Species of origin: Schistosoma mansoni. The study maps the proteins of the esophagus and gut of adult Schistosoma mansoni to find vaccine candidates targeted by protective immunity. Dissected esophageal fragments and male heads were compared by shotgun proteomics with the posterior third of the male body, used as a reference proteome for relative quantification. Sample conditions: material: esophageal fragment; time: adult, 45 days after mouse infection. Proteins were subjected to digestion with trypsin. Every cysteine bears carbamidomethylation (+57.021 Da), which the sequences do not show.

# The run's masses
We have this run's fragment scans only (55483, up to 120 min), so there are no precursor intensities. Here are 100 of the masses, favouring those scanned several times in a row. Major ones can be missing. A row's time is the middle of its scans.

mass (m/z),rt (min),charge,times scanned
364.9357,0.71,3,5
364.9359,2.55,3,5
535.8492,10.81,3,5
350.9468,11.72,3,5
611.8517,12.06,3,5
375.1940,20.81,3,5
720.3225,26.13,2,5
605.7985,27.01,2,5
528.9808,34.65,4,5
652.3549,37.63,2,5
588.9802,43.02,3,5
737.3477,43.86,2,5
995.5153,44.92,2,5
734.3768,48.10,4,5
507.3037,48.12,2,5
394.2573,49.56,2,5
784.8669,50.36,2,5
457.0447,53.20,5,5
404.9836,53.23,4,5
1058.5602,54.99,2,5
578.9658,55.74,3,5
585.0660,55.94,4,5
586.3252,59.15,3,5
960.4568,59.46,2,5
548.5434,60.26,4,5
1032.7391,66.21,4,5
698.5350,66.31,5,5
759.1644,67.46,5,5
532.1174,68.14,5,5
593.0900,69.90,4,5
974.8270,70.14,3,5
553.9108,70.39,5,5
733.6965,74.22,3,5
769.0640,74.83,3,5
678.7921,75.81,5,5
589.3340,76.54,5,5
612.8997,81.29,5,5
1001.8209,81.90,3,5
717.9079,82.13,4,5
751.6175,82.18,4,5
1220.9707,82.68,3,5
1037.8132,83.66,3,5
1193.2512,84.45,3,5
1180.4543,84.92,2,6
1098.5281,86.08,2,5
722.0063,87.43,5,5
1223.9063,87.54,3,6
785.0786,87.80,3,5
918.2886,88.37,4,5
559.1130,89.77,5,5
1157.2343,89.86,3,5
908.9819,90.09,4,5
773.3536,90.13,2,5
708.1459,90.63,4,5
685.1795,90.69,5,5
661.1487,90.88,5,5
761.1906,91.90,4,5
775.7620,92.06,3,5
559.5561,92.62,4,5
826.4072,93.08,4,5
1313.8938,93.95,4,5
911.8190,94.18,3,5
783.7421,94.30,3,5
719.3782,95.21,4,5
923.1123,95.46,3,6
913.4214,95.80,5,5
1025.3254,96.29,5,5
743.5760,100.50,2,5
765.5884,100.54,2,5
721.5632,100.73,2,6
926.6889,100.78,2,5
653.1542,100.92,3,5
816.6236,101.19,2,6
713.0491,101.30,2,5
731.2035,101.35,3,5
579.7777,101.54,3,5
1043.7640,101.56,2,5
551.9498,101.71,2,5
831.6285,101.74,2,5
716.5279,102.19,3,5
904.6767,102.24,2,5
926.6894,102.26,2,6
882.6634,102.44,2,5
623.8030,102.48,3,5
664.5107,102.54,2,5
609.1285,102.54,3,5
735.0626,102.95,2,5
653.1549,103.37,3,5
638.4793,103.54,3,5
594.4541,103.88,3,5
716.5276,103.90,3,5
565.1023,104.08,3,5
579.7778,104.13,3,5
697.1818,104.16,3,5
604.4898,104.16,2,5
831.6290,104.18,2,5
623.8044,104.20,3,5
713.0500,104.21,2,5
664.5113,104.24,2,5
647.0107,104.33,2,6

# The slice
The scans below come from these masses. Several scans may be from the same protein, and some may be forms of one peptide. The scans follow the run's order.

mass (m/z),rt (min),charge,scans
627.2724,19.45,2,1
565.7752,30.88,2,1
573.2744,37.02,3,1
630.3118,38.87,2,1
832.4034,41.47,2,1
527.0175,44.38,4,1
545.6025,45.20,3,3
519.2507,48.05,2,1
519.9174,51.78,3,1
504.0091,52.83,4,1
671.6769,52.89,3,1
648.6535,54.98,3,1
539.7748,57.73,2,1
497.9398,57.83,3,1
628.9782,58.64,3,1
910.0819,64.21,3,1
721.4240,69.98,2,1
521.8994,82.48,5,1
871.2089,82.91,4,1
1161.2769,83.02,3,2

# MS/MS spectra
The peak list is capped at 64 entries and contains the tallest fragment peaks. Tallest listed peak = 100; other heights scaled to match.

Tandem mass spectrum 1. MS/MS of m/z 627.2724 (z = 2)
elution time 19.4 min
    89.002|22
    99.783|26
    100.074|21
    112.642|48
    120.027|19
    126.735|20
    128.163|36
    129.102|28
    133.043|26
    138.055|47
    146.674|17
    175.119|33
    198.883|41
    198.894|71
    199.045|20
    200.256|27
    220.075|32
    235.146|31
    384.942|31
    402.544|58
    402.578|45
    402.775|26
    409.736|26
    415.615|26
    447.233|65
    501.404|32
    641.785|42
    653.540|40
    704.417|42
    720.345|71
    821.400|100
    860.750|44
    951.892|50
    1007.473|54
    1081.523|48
Peak annotations: a1 (133.043), y1 (175.119), a2 (220.075), y4 (447.233), y6 (720.345), y7 (821.400)
Possible peptides:
  CSGQTCISANR	good, 90%
Protein: Putative succinate semialdehyde dehydrogenase (A0A3Q0KRE5)

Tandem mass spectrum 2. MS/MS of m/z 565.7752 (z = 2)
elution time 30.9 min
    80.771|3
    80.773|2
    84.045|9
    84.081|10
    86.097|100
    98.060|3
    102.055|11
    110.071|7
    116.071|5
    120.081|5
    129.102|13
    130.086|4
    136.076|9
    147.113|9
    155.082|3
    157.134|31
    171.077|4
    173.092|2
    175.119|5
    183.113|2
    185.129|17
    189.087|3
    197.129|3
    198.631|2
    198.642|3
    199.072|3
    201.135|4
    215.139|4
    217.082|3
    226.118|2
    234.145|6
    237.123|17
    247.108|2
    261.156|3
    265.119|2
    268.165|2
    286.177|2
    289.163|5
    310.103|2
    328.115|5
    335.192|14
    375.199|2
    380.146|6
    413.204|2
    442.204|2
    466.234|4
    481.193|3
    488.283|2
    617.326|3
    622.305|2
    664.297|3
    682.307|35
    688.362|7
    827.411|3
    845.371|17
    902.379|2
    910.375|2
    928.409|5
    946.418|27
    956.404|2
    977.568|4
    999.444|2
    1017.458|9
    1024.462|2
Peak annotations: immonium K-NH3 (84.081), immonium L/I (86.097), y1-H2O (129.102), y1-NH3 (130.086), immonium Y (136.076), y1 (147.113), internal AT-H2O (155.082), a2 (157.134), internal TS-H2O (171.077), internal AT (173.092), b2 (185.129), internal TS (189.087), internal DT-H2O (199.072), internal DT (217.082), y2 (234.145), internal TY-CO (237.123), internal TY-H2O (247.108), internal TY (265.119), b3-H2O (268.165), b3 (286.177), y3 (335.192), internal TYD (380.146), y4 (466.234), internal TYDT (481.193), y6-H2O (664.297), y6 (682.307), y7 (845.371), y8-H2O (928.409), y8 (946.418), y9-H2O (999.444), y9 (1017.458)
Possible peptides:
  LATYDTMTSK	firm, 99%
Protein: Putative thioredoxin-like protein (A0A3Q0KNS8)

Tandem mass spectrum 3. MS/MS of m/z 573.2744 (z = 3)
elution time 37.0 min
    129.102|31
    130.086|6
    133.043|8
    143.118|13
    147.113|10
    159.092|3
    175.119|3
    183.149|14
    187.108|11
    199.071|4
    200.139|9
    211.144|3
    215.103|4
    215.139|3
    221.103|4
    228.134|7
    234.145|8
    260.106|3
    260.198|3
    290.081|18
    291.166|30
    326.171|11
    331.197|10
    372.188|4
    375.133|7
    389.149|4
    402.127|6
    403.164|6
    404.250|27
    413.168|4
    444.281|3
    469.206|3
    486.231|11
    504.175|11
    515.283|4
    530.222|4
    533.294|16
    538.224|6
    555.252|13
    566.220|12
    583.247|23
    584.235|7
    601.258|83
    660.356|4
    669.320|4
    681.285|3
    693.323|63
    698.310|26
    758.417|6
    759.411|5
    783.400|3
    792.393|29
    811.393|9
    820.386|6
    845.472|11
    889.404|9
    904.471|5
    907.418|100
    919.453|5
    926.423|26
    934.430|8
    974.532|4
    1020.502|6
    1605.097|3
Peak annotations: y1-H2O (129.102), y1-NH3 (130.086), immonium C(cam) (133.043), y1 (147.113), internal PI-CO (183.149), internal DV-CO (187.108), b2 (200.139), internal PI (211.144), internal DV (215.103), y2 (234.145), internal VC (260.106), internal CE (290.081), y3 (291.166), internal DPI (326.171), b4 (372.188), internal DVC (375.133), internal VCE (389.149), internal GDND (402.127), internal CEI (403.164), y4 (404.250), b5-NH3 (469.206), b5 (486.231), internal DVCE (504.175), y5-H2O (515.283), y5 (533.294), b6-H2O (583.247), b6-NH3 (584.235), b6 (601.258), b7-NH3 (681.285), y6 (693.323), b7 (698.310), a8 (783.400), y7 (792.393), b8 (811.393), y8-H2O (889.404), y8 (907.418), b9 (926.423), y9 (1020.502)
Possible peptides:
  AKGDNDPIDVCEIGSK	firm, 99%
Protein: Inorganic pyrophosphatase (A0A3Q0KVG2)

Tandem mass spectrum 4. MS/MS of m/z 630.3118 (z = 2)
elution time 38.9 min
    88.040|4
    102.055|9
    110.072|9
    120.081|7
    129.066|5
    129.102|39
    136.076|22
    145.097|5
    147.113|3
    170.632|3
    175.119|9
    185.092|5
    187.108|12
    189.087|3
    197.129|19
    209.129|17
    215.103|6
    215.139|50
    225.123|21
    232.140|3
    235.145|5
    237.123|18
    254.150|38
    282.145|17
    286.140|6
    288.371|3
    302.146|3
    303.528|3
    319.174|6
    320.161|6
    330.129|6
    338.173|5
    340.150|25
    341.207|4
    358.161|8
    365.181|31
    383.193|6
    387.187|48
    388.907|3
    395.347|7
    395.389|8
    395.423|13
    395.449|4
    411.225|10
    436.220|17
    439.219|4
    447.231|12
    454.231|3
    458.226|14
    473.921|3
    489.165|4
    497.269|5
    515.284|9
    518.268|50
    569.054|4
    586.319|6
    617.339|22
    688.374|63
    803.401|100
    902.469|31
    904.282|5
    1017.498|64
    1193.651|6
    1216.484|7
Peak annotations: immonium D (88.040), a1 (102.055), y1 (175.119), internal DV-CO (187.108), internal DV (215.103), a2 (215.139), b2-H2O (225.123), y2 (232.140), internal VDA (286.140), y3-NH3 (302.146), y3 (319.174), internal DVD (330.129), b3-H2O (340.150), b3 (358.161), b4-H2O (439.219), y4 (447.231), y5 (518.268), y6 (617.339), y7 (688.374), y8 (803.401), y9 (902.469), y10 (1017.498)
Possible peptides:
  EIDVDAVAQSGR	good, 90%
Protein: Carbamoyl phosphate synthase arginine-specific large chain (A0A3Q0KU51)

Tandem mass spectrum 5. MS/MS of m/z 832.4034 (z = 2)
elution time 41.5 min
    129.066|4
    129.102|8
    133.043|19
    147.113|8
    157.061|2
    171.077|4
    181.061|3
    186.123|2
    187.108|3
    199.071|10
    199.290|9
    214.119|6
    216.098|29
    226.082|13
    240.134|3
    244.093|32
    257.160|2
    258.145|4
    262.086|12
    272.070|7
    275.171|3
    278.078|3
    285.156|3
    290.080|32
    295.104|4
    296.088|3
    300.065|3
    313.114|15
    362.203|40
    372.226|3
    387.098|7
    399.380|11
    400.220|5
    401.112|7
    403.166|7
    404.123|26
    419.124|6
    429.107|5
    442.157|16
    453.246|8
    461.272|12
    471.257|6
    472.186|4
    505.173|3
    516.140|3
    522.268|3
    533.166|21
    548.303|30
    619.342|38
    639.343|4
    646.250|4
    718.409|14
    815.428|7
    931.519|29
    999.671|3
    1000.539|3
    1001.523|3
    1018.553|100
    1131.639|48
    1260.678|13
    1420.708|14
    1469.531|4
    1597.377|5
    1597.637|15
Peak annotations: y1-H2O (129.102), immonium C(cam) (133.043), y1 (147.113), internal VN-CO (186.123), internal SV (187.108), internal VN (214.119), a2 (216.098), b2-H2O (226.082), b2 (244.093), y2-H2O (257.160), y2-NH3 (258.145), internal EC-CO (262.086), internal EC-H2O (272.070), y2 (275.171), internal NVA (285.156), internal EC (290.080), y3 (362.203), b3-NH3 (387.098), internal SVNV (400.220), internal ECE-H2O (401.112), internal CEI (403.166), b3 (404.123), internal ECE (419.124), y4 (461.272), a4 (505.173), b4-NH3 (516.140), b4 (533.166), y5 (548.303), y6 (619.342), b5 (646.250), y7 (718.409), y8-NH3 (815.428), y9 (931.519), y10-H2O (1000.539), y10-NH3 (1001.523), y10 (1018.553), y11 (1131.639), y12 (1260.678), y13 (1420.708)
Possible peptides:
  NECEISVNVASVSQK	firm, 99%
Protein: Putative succinate semialdehyde dehydrogenase (A0A3Q0KRE5)

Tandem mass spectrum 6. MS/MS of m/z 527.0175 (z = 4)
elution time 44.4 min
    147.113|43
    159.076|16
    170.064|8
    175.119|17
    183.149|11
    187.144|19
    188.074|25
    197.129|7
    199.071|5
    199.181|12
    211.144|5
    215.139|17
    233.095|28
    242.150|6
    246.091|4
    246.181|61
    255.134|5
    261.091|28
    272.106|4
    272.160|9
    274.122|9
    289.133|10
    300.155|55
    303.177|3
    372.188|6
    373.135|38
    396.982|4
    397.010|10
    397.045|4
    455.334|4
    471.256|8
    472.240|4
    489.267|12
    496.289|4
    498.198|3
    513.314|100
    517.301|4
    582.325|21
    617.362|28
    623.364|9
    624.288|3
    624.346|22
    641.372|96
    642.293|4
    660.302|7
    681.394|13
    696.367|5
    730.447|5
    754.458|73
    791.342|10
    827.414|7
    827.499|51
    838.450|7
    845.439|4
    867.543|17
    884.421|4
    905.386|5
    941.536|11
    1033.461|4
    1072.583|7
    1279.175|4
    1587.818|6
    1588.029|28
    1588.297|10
Peak annotations: y1 (147.113), a2 (233.095), y2 (246.181), b2 (261.091), internal KQD (372.188), y4-H2O (471.256), y4-NH3 (472.240), y4 (489.267), internal PIKQD (582.325), y5 (617.362), internal PIKQDV (681.394), y6 (730.447), b6 (791.342), y7 (827.499), y8 (941.536), b8 (1033.461), y9 (1072.583)
Possible peptides:
  MEICKEELMNPIKQDVK	firm, 99%
Protein: Inorganic pyrophosphatase (A0A3Q0KVG2)

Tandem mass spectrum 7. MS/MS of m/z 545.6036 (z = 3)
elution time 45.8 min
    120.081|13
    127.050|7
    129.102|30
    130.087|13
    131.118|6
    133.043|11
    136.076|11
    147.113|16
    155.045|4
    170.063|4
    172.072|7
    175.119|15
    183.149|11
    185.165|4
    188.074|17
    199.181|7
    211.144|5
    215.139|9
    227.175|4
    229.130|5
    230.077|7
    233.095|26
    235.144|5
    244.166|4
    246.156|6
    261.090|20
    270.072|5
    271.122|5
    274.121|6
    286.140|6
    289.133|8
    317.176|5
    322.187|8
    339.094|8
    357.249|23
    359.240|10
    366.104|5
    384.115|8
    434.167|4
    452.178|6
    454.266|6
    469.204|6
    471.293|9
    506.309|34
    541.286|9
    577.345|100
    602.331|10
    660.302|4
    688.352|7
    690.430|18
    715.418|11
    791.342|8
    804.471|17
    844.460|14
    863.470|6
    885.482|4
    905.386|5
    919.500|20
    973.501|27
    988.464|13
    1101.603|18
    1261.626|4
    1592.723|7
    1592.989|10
Compared with scan 6, this peptide measures about 470.25 Da lighter. The peaks in common include scan 6's b2, b6 and y1. Moved by the same mass: scan 6's y7 to 357.249 (y3 here), y8 to 471.293 (y4 here), y9 to 602.331 (y5 here).
Peak annotations: y1-H2O (129.102), y1-NH3 (130.087), immonium C(cam) (133.043), y1 (147.113), a2 (233.095), b2 (261.090), y3 (357.249), b7-NH3^2 (452.178), y4-NH3 (454.266), y4 (471.293), y5 (602.331), y6 (715.418), b6 (791.342), y7 (844.460), y8 (973.501), y9 (1101.603), y10 (1261.626)
Possible peptides:
  MEICKEELMNPIK	firm, 99%
Protein: Inorganic pyrophosphatase (A0A3Q0KVG2)
Likely also present: LGDVYVNDAFGTAHR (3+, m/z 545.60): y1 (175.119), b3 (286.140), y5 (541.286), y6 (688.352), y9 (988.464)

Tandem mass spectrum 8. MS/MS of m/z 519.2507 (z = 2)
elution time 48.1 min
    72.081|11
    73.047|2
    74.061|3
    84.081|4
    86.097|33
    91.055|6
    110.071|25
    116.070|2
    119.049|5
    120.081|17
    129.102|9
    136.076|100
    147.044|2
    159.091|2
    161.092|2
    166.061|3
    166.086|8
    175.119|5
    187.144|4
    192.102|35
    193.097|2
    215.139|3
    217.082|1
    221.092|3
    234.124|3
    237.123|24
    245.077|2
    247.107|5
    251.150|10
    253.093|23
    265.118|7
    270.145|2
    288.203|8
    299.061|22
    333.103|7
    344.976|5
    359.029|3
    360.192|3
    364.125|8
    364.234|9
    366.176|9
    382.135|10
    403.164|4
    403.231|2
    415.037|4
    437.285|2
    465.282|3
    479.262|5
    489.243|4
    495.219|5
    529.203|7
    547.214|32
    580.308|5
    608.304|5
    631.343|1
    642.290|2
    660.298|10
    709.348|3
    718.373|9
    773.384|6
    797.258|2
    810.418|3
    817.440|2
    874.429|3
Peak annotations: immonium T (74.061), immonium L/I (86.097), immonium H (110.071), immonium F (120.081), immonium Y (136.076), y1 (166.086), internal TI-CO (187.144), internal TI (215.139), internal DE-CO (217.082), a2 (237.123), internal DE (245.077), b2-H2O (247.107), internal IH (251.150), internal HD (253.093), b2 (265.118), b3-H2O (360.192), internal HDE-H2O (364.125), internal IIH (364.234), internal IHD (366.176), internal HDE (382.135), internal TIIH (465.282), internal IIHD (479.262), internal IHDE (495.219), y4-H2O (529.203), y4 (547.214), y5-H2O (642.290), y5 (660.298), y6 (773.384), y7 (874.429)
Possible peptides:
  YTIIHDEF	good, 85%
  something else	speculative, 15%
Protein: Putative thioredoxin-like protein (A0A3Q0KNS8)

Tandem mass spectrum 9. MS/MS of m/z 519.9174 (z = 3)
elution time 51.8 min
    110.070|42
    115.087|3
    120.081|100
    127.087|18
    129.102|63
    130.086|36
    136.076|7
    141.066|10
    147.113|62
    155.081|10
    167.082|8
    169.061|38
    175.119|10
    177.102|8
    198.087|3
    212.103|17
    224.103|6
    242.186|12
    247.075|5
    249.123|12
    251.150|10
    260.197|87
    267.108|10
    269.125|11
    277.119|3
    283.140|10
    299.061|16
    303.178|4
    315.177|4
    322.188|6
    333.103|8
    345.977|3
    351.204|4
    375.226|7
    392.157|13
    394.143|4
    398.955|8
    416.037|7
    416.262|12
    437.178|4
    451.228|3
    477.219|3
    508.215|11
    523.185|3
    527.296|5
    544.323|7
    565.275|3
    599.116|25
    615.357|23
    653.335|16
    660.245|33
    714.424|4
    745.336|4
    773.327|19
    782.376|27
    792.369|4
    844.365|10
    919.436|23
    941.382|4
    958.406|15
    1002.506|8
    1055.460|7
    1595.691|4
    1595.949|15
Peak annotations: immonium H (110.070), immonium F (120.081), internal GP-CO (127.087), y1-H2O (129.102), y1-NH3 (130.086), y1 (147.113), internal GP (155.081), b2-H2O (169.061), internal PN (212.103), y2-H2O (242.186), internal MD (247.075), internal EF-CO (249.123), internal LH (251.150), y2 (260.197), internal HE (267.108), internal GPN (269.125), internal EF (277.119), internal PNA (283.140), internal ALH (322.188), y3 (375.226), internal FMD (394.143), b5-H2O (437.178), internal ALHE (451.228), b6-H2O (508.215), internal EFMD (523.185), y5 (653.335), y6 (782.376), y7 (919.436)
Possible peptides:
  EGGPNALHEFMDIK	good, 90%
Protein: Putative succinate semialdehyde dehydrogenase (A0A3Q0KRE5)

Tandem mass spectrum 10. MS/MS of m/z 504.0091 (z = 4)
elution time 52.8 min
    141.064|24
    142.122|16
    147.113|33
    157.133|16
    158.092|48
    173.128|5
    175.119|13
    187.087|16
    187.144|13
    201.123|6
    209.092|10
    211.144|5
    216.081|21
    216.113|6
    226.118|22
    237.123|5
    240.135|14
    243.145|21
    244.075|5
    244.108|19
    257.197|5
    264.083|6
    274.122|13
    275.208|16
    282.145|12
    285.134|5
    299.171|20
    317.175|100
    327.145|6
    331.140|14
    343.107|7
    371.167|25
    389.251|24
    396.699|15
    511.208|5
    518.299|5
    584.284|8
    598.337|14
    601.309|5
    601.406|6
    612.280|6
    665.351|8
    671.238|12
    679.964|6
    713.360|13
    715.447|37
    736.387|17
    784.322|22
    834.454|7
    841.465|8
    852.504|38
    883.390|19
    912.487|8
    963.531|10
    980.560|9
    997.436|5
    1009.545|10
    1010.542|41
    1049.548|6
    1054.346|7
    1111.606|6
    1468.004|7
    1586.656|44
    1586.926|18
Peak annotations: y1 (147.113), a2 (158.092), y2-H2O (257.197), y2 (275.208), b3-NH3 (282.145), b3 (299.171), internal SGW (331.140), y3 (389.251), internal MQHN (511.208), y5 (601.406), b6-NH3 (612.280), y6 (715.447), y7 (852.504), y8-NH3 (963.531), y8 (980.560), y9 (1111.606)
Possible peptides:
  NALSGWLCMQHNLVNKK	firm, 99%
Protein: Sulfhydryl oxidase (A0A3Q0KJX9)

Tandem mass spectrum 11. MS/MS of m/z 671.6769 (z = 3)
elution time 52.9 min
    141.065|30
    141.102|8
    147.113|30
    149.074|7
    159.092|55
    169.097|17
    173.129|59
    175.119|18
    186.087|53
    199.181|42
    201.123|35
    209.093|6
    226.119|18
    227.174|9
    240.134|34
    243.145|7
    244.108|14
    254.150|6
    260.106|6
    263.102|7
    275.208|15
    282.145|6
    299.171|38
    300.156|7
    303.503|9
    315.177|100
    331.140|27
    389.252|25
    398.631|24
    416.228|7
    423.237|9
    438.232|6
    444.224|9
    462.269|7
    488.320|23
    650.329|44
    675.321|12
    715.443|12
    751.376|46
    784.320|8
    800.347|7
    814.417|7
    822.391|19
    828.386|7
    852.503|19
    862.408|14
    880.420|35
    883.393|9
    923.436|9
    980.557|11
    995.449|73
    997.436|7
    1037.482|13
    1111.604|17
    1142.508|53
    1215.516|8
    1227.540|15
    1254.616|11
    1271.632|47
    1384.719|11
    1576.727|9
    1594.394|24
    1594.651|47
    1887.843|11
The same neutral mass as scan 10, at another charge and at about the same time. Recurring here: scan 10's b3, y1, y2, y3, y6, y7, y8 and y9.
Peak annotations: y1 (147.113), immonium W (159.092), b2 (186.087), y2 (275.208), b3-NH3 (282.145), b3 (299.171), internal SGW (331.140), y3 (389.252), internal LSGW (444.224), y4 (488.320), y6 (715.443), y13^2 (814.417), y7 (852.503), y8 (980.557), y9 (1111.604), y10-NH3 (1254.616), y10 (1271.632), y11 (1384.719)
Possible peptides:
  NALSGWLCMQHNLVNKK	firm, 99%
Protein: Sulfhydryl oxidase (A0A3Q0KJX9)

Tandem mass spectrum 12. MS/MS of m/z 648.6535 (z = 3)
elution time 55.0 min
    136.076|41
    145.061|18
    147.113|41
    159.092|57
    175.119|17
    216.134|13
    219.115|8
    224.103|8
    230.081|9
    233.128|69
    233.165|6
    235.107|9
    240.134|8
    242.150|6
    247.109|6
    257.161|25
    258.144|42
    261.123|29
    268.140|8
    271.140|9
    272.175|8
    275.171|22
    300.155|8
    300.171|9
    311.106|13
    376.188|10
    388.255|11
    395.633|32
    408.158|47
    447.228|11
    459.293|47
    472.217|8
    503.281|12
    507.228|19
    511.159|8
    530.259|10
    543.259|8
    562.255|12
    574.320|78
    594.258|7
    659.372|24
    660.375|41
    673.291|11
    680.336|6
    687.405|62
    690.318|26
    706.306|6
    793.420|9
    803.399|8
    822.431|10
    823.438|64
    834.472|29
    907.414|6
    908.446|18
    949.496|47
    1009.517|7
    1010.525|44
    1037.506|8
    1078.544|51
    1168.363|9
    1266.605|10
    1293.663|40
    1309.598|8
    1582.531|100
Peak annotations: immonium Y (136.076), b2 (145.061), y1 (147.113), b3-H2O (224.103), y2-H2O (257.161), y2-NH3 (258.144), y2 (275.171), internal LDA (300.155), internal DFL (376.188), y3 (388.255), internal PYM(ox) (408.158), y4 (459.293), internal PYM(ox)V (507.228), y5 (574.320), internal PYM(ox)VS (594.258), y6 (687.405), y7 (834.472), y8 (949.496), y9 (1078.544), y11 (1293.663)
Possible peptides:
  GSPYM(ox)VSKEDFLDALQK	firm, 99%
Protein: Inorganic pyrophosphatase (A0A3Q0KVG2)

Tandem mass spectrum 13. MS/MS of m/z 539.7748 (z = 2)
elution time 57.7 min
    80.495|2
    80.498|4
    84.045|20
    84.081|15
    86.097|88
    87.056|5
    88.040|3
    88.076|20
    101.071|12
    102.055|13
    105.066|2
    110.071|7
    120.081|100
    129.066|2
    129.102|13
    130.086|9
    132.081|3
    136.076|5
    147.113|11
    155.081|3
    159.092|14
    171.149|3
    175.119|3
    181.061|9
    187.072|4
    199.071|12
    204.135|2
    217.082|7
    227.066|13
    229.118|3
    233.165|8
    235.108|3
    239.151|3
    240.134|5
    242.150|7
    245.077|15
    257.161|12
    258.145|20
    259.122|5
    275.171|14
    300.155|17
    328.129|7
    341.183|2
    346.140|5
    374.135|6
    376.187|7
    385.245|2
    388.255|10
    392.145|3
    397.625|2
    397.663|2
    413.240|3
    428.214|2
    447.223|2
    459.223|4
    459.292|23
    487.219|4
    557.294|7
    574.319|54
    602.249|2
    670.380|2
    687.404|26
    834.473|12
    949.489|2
Against scan 12, the neutral mass is about 865.40 Da lighter. The peaks in common include that scan's y1, y2, y3, y4, y5, y6 and y7.
Peak annotations: immonium E-H2O (84.045), immonium K-NH3 (84.081), immonium L/I (86.097), immonium D (88.040), immonium Q (101.071), a1 (102.055), immonium F (120.081), y1-H2O (129.102), y1-NH3 (130.086), y1 (147.113), internal DA (187.072), a2 (217.082), b2-H2O (227.066), internal LD (229.118), internal LQ (242.150), b2 (245.077), y2-H2O (257.161), y2-NH3 (258.145), y2 (275.171), internal LDA (300.155), b3-H2O (374.135), internal DFL (376.187), y3 (388.255), b3 (392.145), internal LDAL (413.240), internal DALQ (428.214), internal FLDA (447.223), y4 (459.292), b4-H2O (487.219), y5-NH3 (557.294), y5 (574.319), b5-H2O (602.249), y6-NH3 (670.380), y6 (687.404), y7 (834.473)
Possible peptides:
  EDFLDALQK	firm, 99%
Protein: Inorganic pyrophosphatase (A0A3Q0KVG2)

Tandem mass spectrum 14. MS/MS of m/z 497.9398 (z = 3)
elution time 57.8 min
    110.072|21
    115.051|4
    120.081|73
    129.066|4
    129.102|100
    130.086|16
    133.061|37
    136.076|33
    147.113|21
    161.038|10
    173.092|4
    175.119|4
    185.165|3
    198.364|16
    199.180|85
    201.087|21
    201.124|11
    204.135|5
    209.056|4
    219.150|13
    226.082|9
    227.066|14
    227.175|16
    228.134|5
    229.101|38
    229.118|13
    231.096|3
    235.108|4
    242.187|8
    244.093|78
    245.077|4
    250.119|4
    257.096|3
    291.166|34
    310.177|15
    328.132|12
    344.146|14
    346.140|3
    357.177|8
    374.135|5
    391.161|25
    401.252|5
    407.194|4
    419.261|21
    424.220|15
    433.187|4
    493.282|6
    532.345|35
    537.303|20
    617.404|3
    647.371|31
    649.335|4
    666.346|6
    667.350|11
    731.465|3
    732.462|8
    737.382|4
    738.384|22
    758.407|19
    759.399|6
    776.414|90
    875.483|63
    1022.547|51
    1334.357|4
Peak annotations: immonium F (120.081), y1-H2O (129.102), y1-NH3 (130.086), y1 (147.113), a2 (199.180), internal LD-CO (201.124), y2 (204.135), internal ED-H2O (227.066), b2 (227.175), internal LD (229.118), internal LK (242.187), internal DQ (244.093), internal ED (245.077), y3 (291.166), internal VED (344.146), internal LDQ (357.177), internal DQF (391.161), y4-H2O (401.252), y4 (419.261), y5 (532.345), y6 (647.371), y7-H2O (758.407), y7 (776.414), y8 (875.483), y9 (1022.547)
Possible peptides:
  LLDQFVEDLKSGK	firm, 99%
Protein: Putative thioredoxin-like protein (A0A3Q0KNS8)

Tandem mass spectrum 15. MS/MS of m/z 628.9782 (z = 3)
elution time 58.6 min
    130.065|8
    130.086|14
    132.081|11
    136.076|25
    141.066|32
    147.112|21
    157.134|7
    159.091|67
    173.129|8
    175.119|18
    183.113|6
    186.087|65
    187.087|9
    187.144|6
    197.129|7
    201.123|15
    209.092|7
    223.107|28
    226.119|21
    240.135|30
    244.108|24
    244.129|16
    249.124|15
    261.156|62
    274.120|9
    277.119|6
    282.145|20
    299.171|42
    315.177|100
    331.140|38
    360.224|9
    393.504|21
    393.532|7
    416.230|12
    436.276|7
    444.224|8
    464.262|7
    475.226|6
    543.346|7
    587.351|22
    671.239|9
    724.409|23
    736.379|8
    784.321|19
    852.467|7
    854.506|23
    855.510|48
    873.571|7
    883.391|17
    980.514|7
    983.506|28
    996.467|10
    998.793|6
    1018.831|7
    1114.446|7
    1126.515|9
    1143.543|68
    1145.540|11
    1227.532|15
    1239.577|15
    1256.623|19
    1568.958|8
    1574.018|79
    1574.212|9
Relative to scan 10, this peptide measures about 128.09 Da lighter. The peaks in common include that scan's b3 and y1. Shifted by that mass: scan 10's y3 to 261.156 (y2 here), y6 to 587.351 (y5 here), y7 to 724.409 (y6 here), y8 to 852.467 (y7 here), y9 to 983.506 (y8 here).
Peak annotations: y1-NH3 (130.086), y1 (147.112), immonium W (159.091), b2 (186.087), y2-NH3 (244.129), y2 (261.156), b3-NH3 (282.145), b3 (299.171), internal SGW (331.140), y3 (360.224), internal LSGW (444.224), internal HNLV (464.262), y5 (587.351), y6 (724.409), y7 (852.467), y8 (983.506), y9-NH3 (1126.515), y9 (1143.543), y10 (1256.623)
Possible peptides:
  NALSGWLCMQHNLVNK	firm, 99%
Protein: Sulfhydryl oxidase (A0A3Q0KJX9)

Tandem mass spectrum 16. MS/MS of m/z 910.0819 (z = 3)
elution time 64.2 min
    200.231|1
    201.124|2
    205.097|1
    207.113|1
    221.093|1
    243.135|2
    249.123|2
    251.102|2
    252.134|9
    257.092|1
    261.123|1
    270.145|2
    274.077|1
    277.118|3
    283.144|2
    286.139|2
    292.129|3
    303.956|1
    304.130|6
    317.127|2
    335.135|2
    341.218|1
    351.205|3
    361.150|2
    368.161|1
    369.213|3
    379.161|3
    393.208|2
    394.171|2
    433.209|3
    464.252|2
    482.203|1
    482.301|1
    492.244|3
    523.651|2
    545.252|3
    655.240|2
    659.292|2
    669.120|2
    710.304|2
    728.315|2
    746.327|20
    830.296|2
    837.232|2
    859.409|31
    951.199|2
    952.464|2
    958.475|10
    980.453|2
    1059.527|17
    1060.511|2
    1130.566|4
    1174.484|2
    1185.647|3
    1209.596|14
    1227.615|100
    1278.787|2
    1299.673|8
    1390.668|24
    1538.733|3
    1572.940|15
Peak annotations: internal TV (201.124), internal FG (205.097), internal GY (221.093), internal YS (251.102), internal PAT-H2O (252.134), internal YP (261.123), internal PAT (270.145), internal GLD (286.139), internal SFG (292.129), b3-H2O (304.130), internal NGY (335.135), b4-H2O (361.150), internal GYF (368.161), internal PATV (369.213), b4 (379.161), internal FGLD (433.209), a5 (464.252), internal NGYF (482.203), b5 (492.244), y4 (545.252), y5 (659.292), y6-H2O (728.315), y6 (746.327), y7 (859.409), y8 (958.475), y9 (1059.527), y10 (1130.566), y11-H2O (1209.596), y11 (1227.615), y12 (1390.668)
Possible peptides:
  SSFGLDYSNGYFYPATVLSNCHTK	good, 90%
Protein: Putative succinate semialdehyde dehydrogenase (A0A3Q0KRE5)

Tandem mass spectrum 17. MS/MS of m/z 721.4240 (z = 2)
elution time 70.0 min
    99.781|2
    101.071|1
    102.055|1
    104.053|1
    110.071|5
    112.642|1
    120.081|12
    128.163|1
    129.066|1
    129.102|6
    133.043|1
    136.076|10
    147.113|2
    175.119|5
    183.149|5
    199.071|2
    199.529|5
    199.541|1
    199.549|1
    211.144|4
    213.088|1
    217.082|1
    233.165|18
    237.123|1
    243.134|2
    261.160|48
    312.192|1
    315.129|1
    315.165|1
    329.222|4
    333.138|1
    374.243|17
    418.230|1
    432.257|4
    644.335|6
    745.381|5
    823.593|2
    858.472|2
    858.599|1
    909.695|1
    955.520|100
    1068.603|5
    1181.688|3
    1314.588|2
Peak annotations: immonium F (120.081), y1 (175.119), internal LP-CO (183.149), internal LP (211.144), internal PD (213.088), a2 (233.165), b2 (261.160), internal PIT (312.192), b3 (374.243), y4 (432.257), y6 (644.335), y7 (745.381), y8 (858.472), y9 (955.520), y10 (1068.603), y11 (1181.688)
Possible peptides:
  IFLLPITPDSVAR	firm, 99%
Protein: Carbamoyl phosphate synthase arginine-specific large chain (A0A3Q0KU51)

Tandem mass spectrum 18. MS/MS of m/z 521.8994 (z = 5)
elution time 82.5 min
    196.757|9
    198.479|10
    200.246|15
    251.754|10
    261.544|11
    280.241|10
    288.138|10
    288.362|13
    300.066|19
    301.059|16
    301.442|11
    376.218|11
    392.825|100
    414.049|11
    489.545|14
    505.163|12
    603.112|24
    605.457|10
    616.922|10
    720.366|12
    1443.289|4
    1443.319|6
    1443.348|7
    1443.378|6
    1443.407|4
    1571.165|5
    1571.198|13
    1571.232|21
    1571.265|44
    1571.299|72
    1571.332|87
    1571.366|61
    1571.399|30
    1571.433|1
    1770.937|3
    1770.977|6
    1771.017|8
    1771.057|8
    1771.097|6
Peak annotations: none made
Possible peptides: unidentified

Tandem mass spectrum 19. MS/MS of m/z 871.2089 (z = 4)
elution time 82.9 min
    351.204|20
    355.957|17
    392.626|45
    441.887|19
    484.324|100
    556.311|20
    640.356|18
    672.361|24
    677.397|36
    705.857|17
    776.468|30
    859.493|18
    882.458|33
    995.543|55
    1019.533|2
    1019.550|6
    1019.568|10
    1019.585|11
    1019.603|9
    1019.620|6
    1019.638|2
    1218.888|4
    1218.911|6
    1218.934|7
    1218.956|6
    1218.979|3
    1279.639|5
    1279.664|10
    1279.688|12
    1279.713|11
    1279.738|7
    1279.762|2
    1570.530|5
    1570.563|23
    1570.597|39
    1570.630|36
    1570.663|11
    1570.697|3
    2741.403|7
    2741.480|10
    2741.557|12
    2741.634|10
Peak annotations: internal PPGV (351.204), y4 (484.324), y7 (882.458), y8 (995.543), y11 (1279.688)
Possible peptides:
  AGIPPGVLNVVTAAVDDNGAEEIGNILCTHPIVR	tentative, 60%
  something else	tentative, 40%
Protein: Putative succinate semialdehyde dehydrogenase (A0A3Q0KRE5), if the peptide is right

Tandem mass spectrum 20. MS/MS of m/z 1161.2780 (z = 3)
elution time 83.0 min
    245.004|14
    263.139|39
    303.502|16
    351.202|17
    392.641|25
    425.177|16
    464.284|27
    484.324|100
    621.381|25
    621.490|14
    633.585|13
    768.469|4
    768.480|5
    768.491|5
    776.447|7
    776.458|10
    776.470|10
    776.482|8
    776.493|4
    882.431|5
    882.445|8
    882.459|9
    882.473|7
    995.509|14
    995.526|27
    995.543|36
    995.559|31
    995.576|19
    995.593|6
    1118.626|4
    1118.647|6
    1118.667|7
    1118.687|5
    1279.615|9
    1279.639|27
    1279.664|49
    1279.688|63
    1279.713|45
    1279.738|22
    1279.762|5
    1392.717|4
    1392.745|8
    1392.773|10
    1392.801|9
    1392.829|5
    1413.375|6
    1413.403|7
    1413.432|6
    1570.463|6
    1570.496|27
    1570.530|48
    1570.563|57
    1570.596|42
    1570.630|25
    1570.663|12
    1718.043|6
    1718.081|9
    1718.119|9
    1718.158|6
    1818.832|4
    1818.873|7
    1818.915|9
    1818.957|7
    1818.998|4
Peak annotations: internal PPGV (351.202), internal PPGVL (464.284), y4 (484.324), y5 (621.381), y7 (882.459), y8 (995.543), y11 (1279.688), y12 (1392.773)
Possible peptides:
  AGIPPGVLNVVTAAVDDNGAEEIGNILCTHPIVR	tentative, 60%
  something else	tentative, 40%
Protein: Putative succinate semialdehyde dehydrogenase (A0A3Q0KRE5), if the peptide is right

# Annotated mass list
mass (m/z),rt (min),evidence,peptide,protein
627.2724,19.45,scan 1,CSGQTCISANR,Putative succinate semialdehyde dehydrogenase (A0A3Q0KRE5)
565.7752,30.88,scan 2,LATYDTMTSK,Putative thioredoxin-like protein (A0A3Q0KNS8)
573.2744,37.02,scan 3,AKGDNDPIDVCEIGSK,Inorganic pyrophosphatase (A0A3Q0KVG2)
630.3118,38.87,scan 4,EIDVDAVAQSGR,Carbamoyl phosphate synthase arginine-specific large chain (A0A3Q0KU51)
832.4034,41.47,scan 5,NECEISVNVASVSQK,Putative succinate semialdehyde dehydrogenase (A0A3Q0KRE5)
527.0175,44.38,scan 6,MEICKEELMNPIKQDVK,Inorganic pyrophosphatase (A0A3Q0KVG2)
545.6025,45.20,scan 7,MEICKEELMNPIK,Inorganic pyrophosphatase (A0A3Q0KVG2)
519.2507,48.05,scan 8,YTIIHDEF,Putative thioredoxin-like protein (A0A3Q0KNS8)
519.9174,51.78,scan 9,EGGPNALHEFMDIK,Putative succinate semialdehyde dehydrogenase (A0A3Q0KRE5)
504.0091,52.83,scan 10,NALSGWLCMQHNLVNKK,Sulfhydryl oxidase (A0A3Q0KJX9)
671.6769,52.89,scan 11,NALSGWLCMQHNLVNKK,Sulfhydryl oxidase (A0A3Q0KJX9)
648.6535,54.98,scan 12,GSPYM(ox)VSKEDFLDALQK,Inorganic pyrophosphatase (A0A3Q0KVG2)
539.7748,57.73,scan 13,EDFLDALQK,Inorganic pyrophosphatase (A0A3Q0KVG2)
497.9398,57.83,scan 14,LLDQFVEDLKSGK,Putative thioredoxin-like protein (A0A3Q0KNS8)
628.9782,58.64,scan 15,NALSGWLCMQHNLVNK,Sulfhydryl oxidase (A0A3Q0KJX9)
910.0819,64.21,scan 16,SSFGLDYSNGYFYPATVLSNCHTK,Putative succinate semialdehyde dehydrogenase (A0A3Q0KRE5)
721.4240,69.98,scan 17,IFLLPITPDSVAR,Carbamoyl phosphate synthase arginine-specific large chain (A0A3Q0KU51)
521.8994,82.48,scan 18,unassigned,-
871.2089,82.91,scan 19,AGIPPGVLNVVTAAVDDNGAEEIGNILCTHPIVR (uncertain),"Putative succinate semialdehyde dehydrogenase (A0A3Q0KRE5), if the peptide is right"
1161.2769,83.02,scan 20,AGIPPGVLNVVTAAVDDNGAEEIGNILCTHPIVR (uncertain),"Putative succinate semialdehyde dehydrogenase (A0A3Q0KRE5), if the peptide is right"

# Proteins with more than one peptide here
- Scans 1, 5, 9 and 16: 4 peptides of Putative succinate semialdehyde dehydrogenase (A0A3Q0KRE5). These scans cover residues 85-99, 328-338, 410-433 and 517-530 of its 539 residues. Scans 19 and 20 may belong here too.
- Scans 2, 8 and 14: 3 peptides of Putative thioredoxin-like protein (A0A3Q0KNS8). These scans cover residues 204-213, 340-352 and 397-404 of its 404 residues.
- Scans 3, 6, 7, 12 and 13: 5 peptides of Inorganic pyrophosphatase (A0A3Q0KVG2). These scans cover residues 75-91, 130-145 and 266-282 of its 307 residues.
- Scans 4 and 17: 2 peptides of Carbamoyl phosphate synthase arginine-specific large chain (A0A3Q0KU51). These scans cover residues 691-703 and 1457-1468 of its 2628 residues.
- Scans 10, 11 and 15: 2 peptides of Sulfhydryl oxidase (A0A3Q0KJX9). These scans cover residues 121-137 of its 168 residues.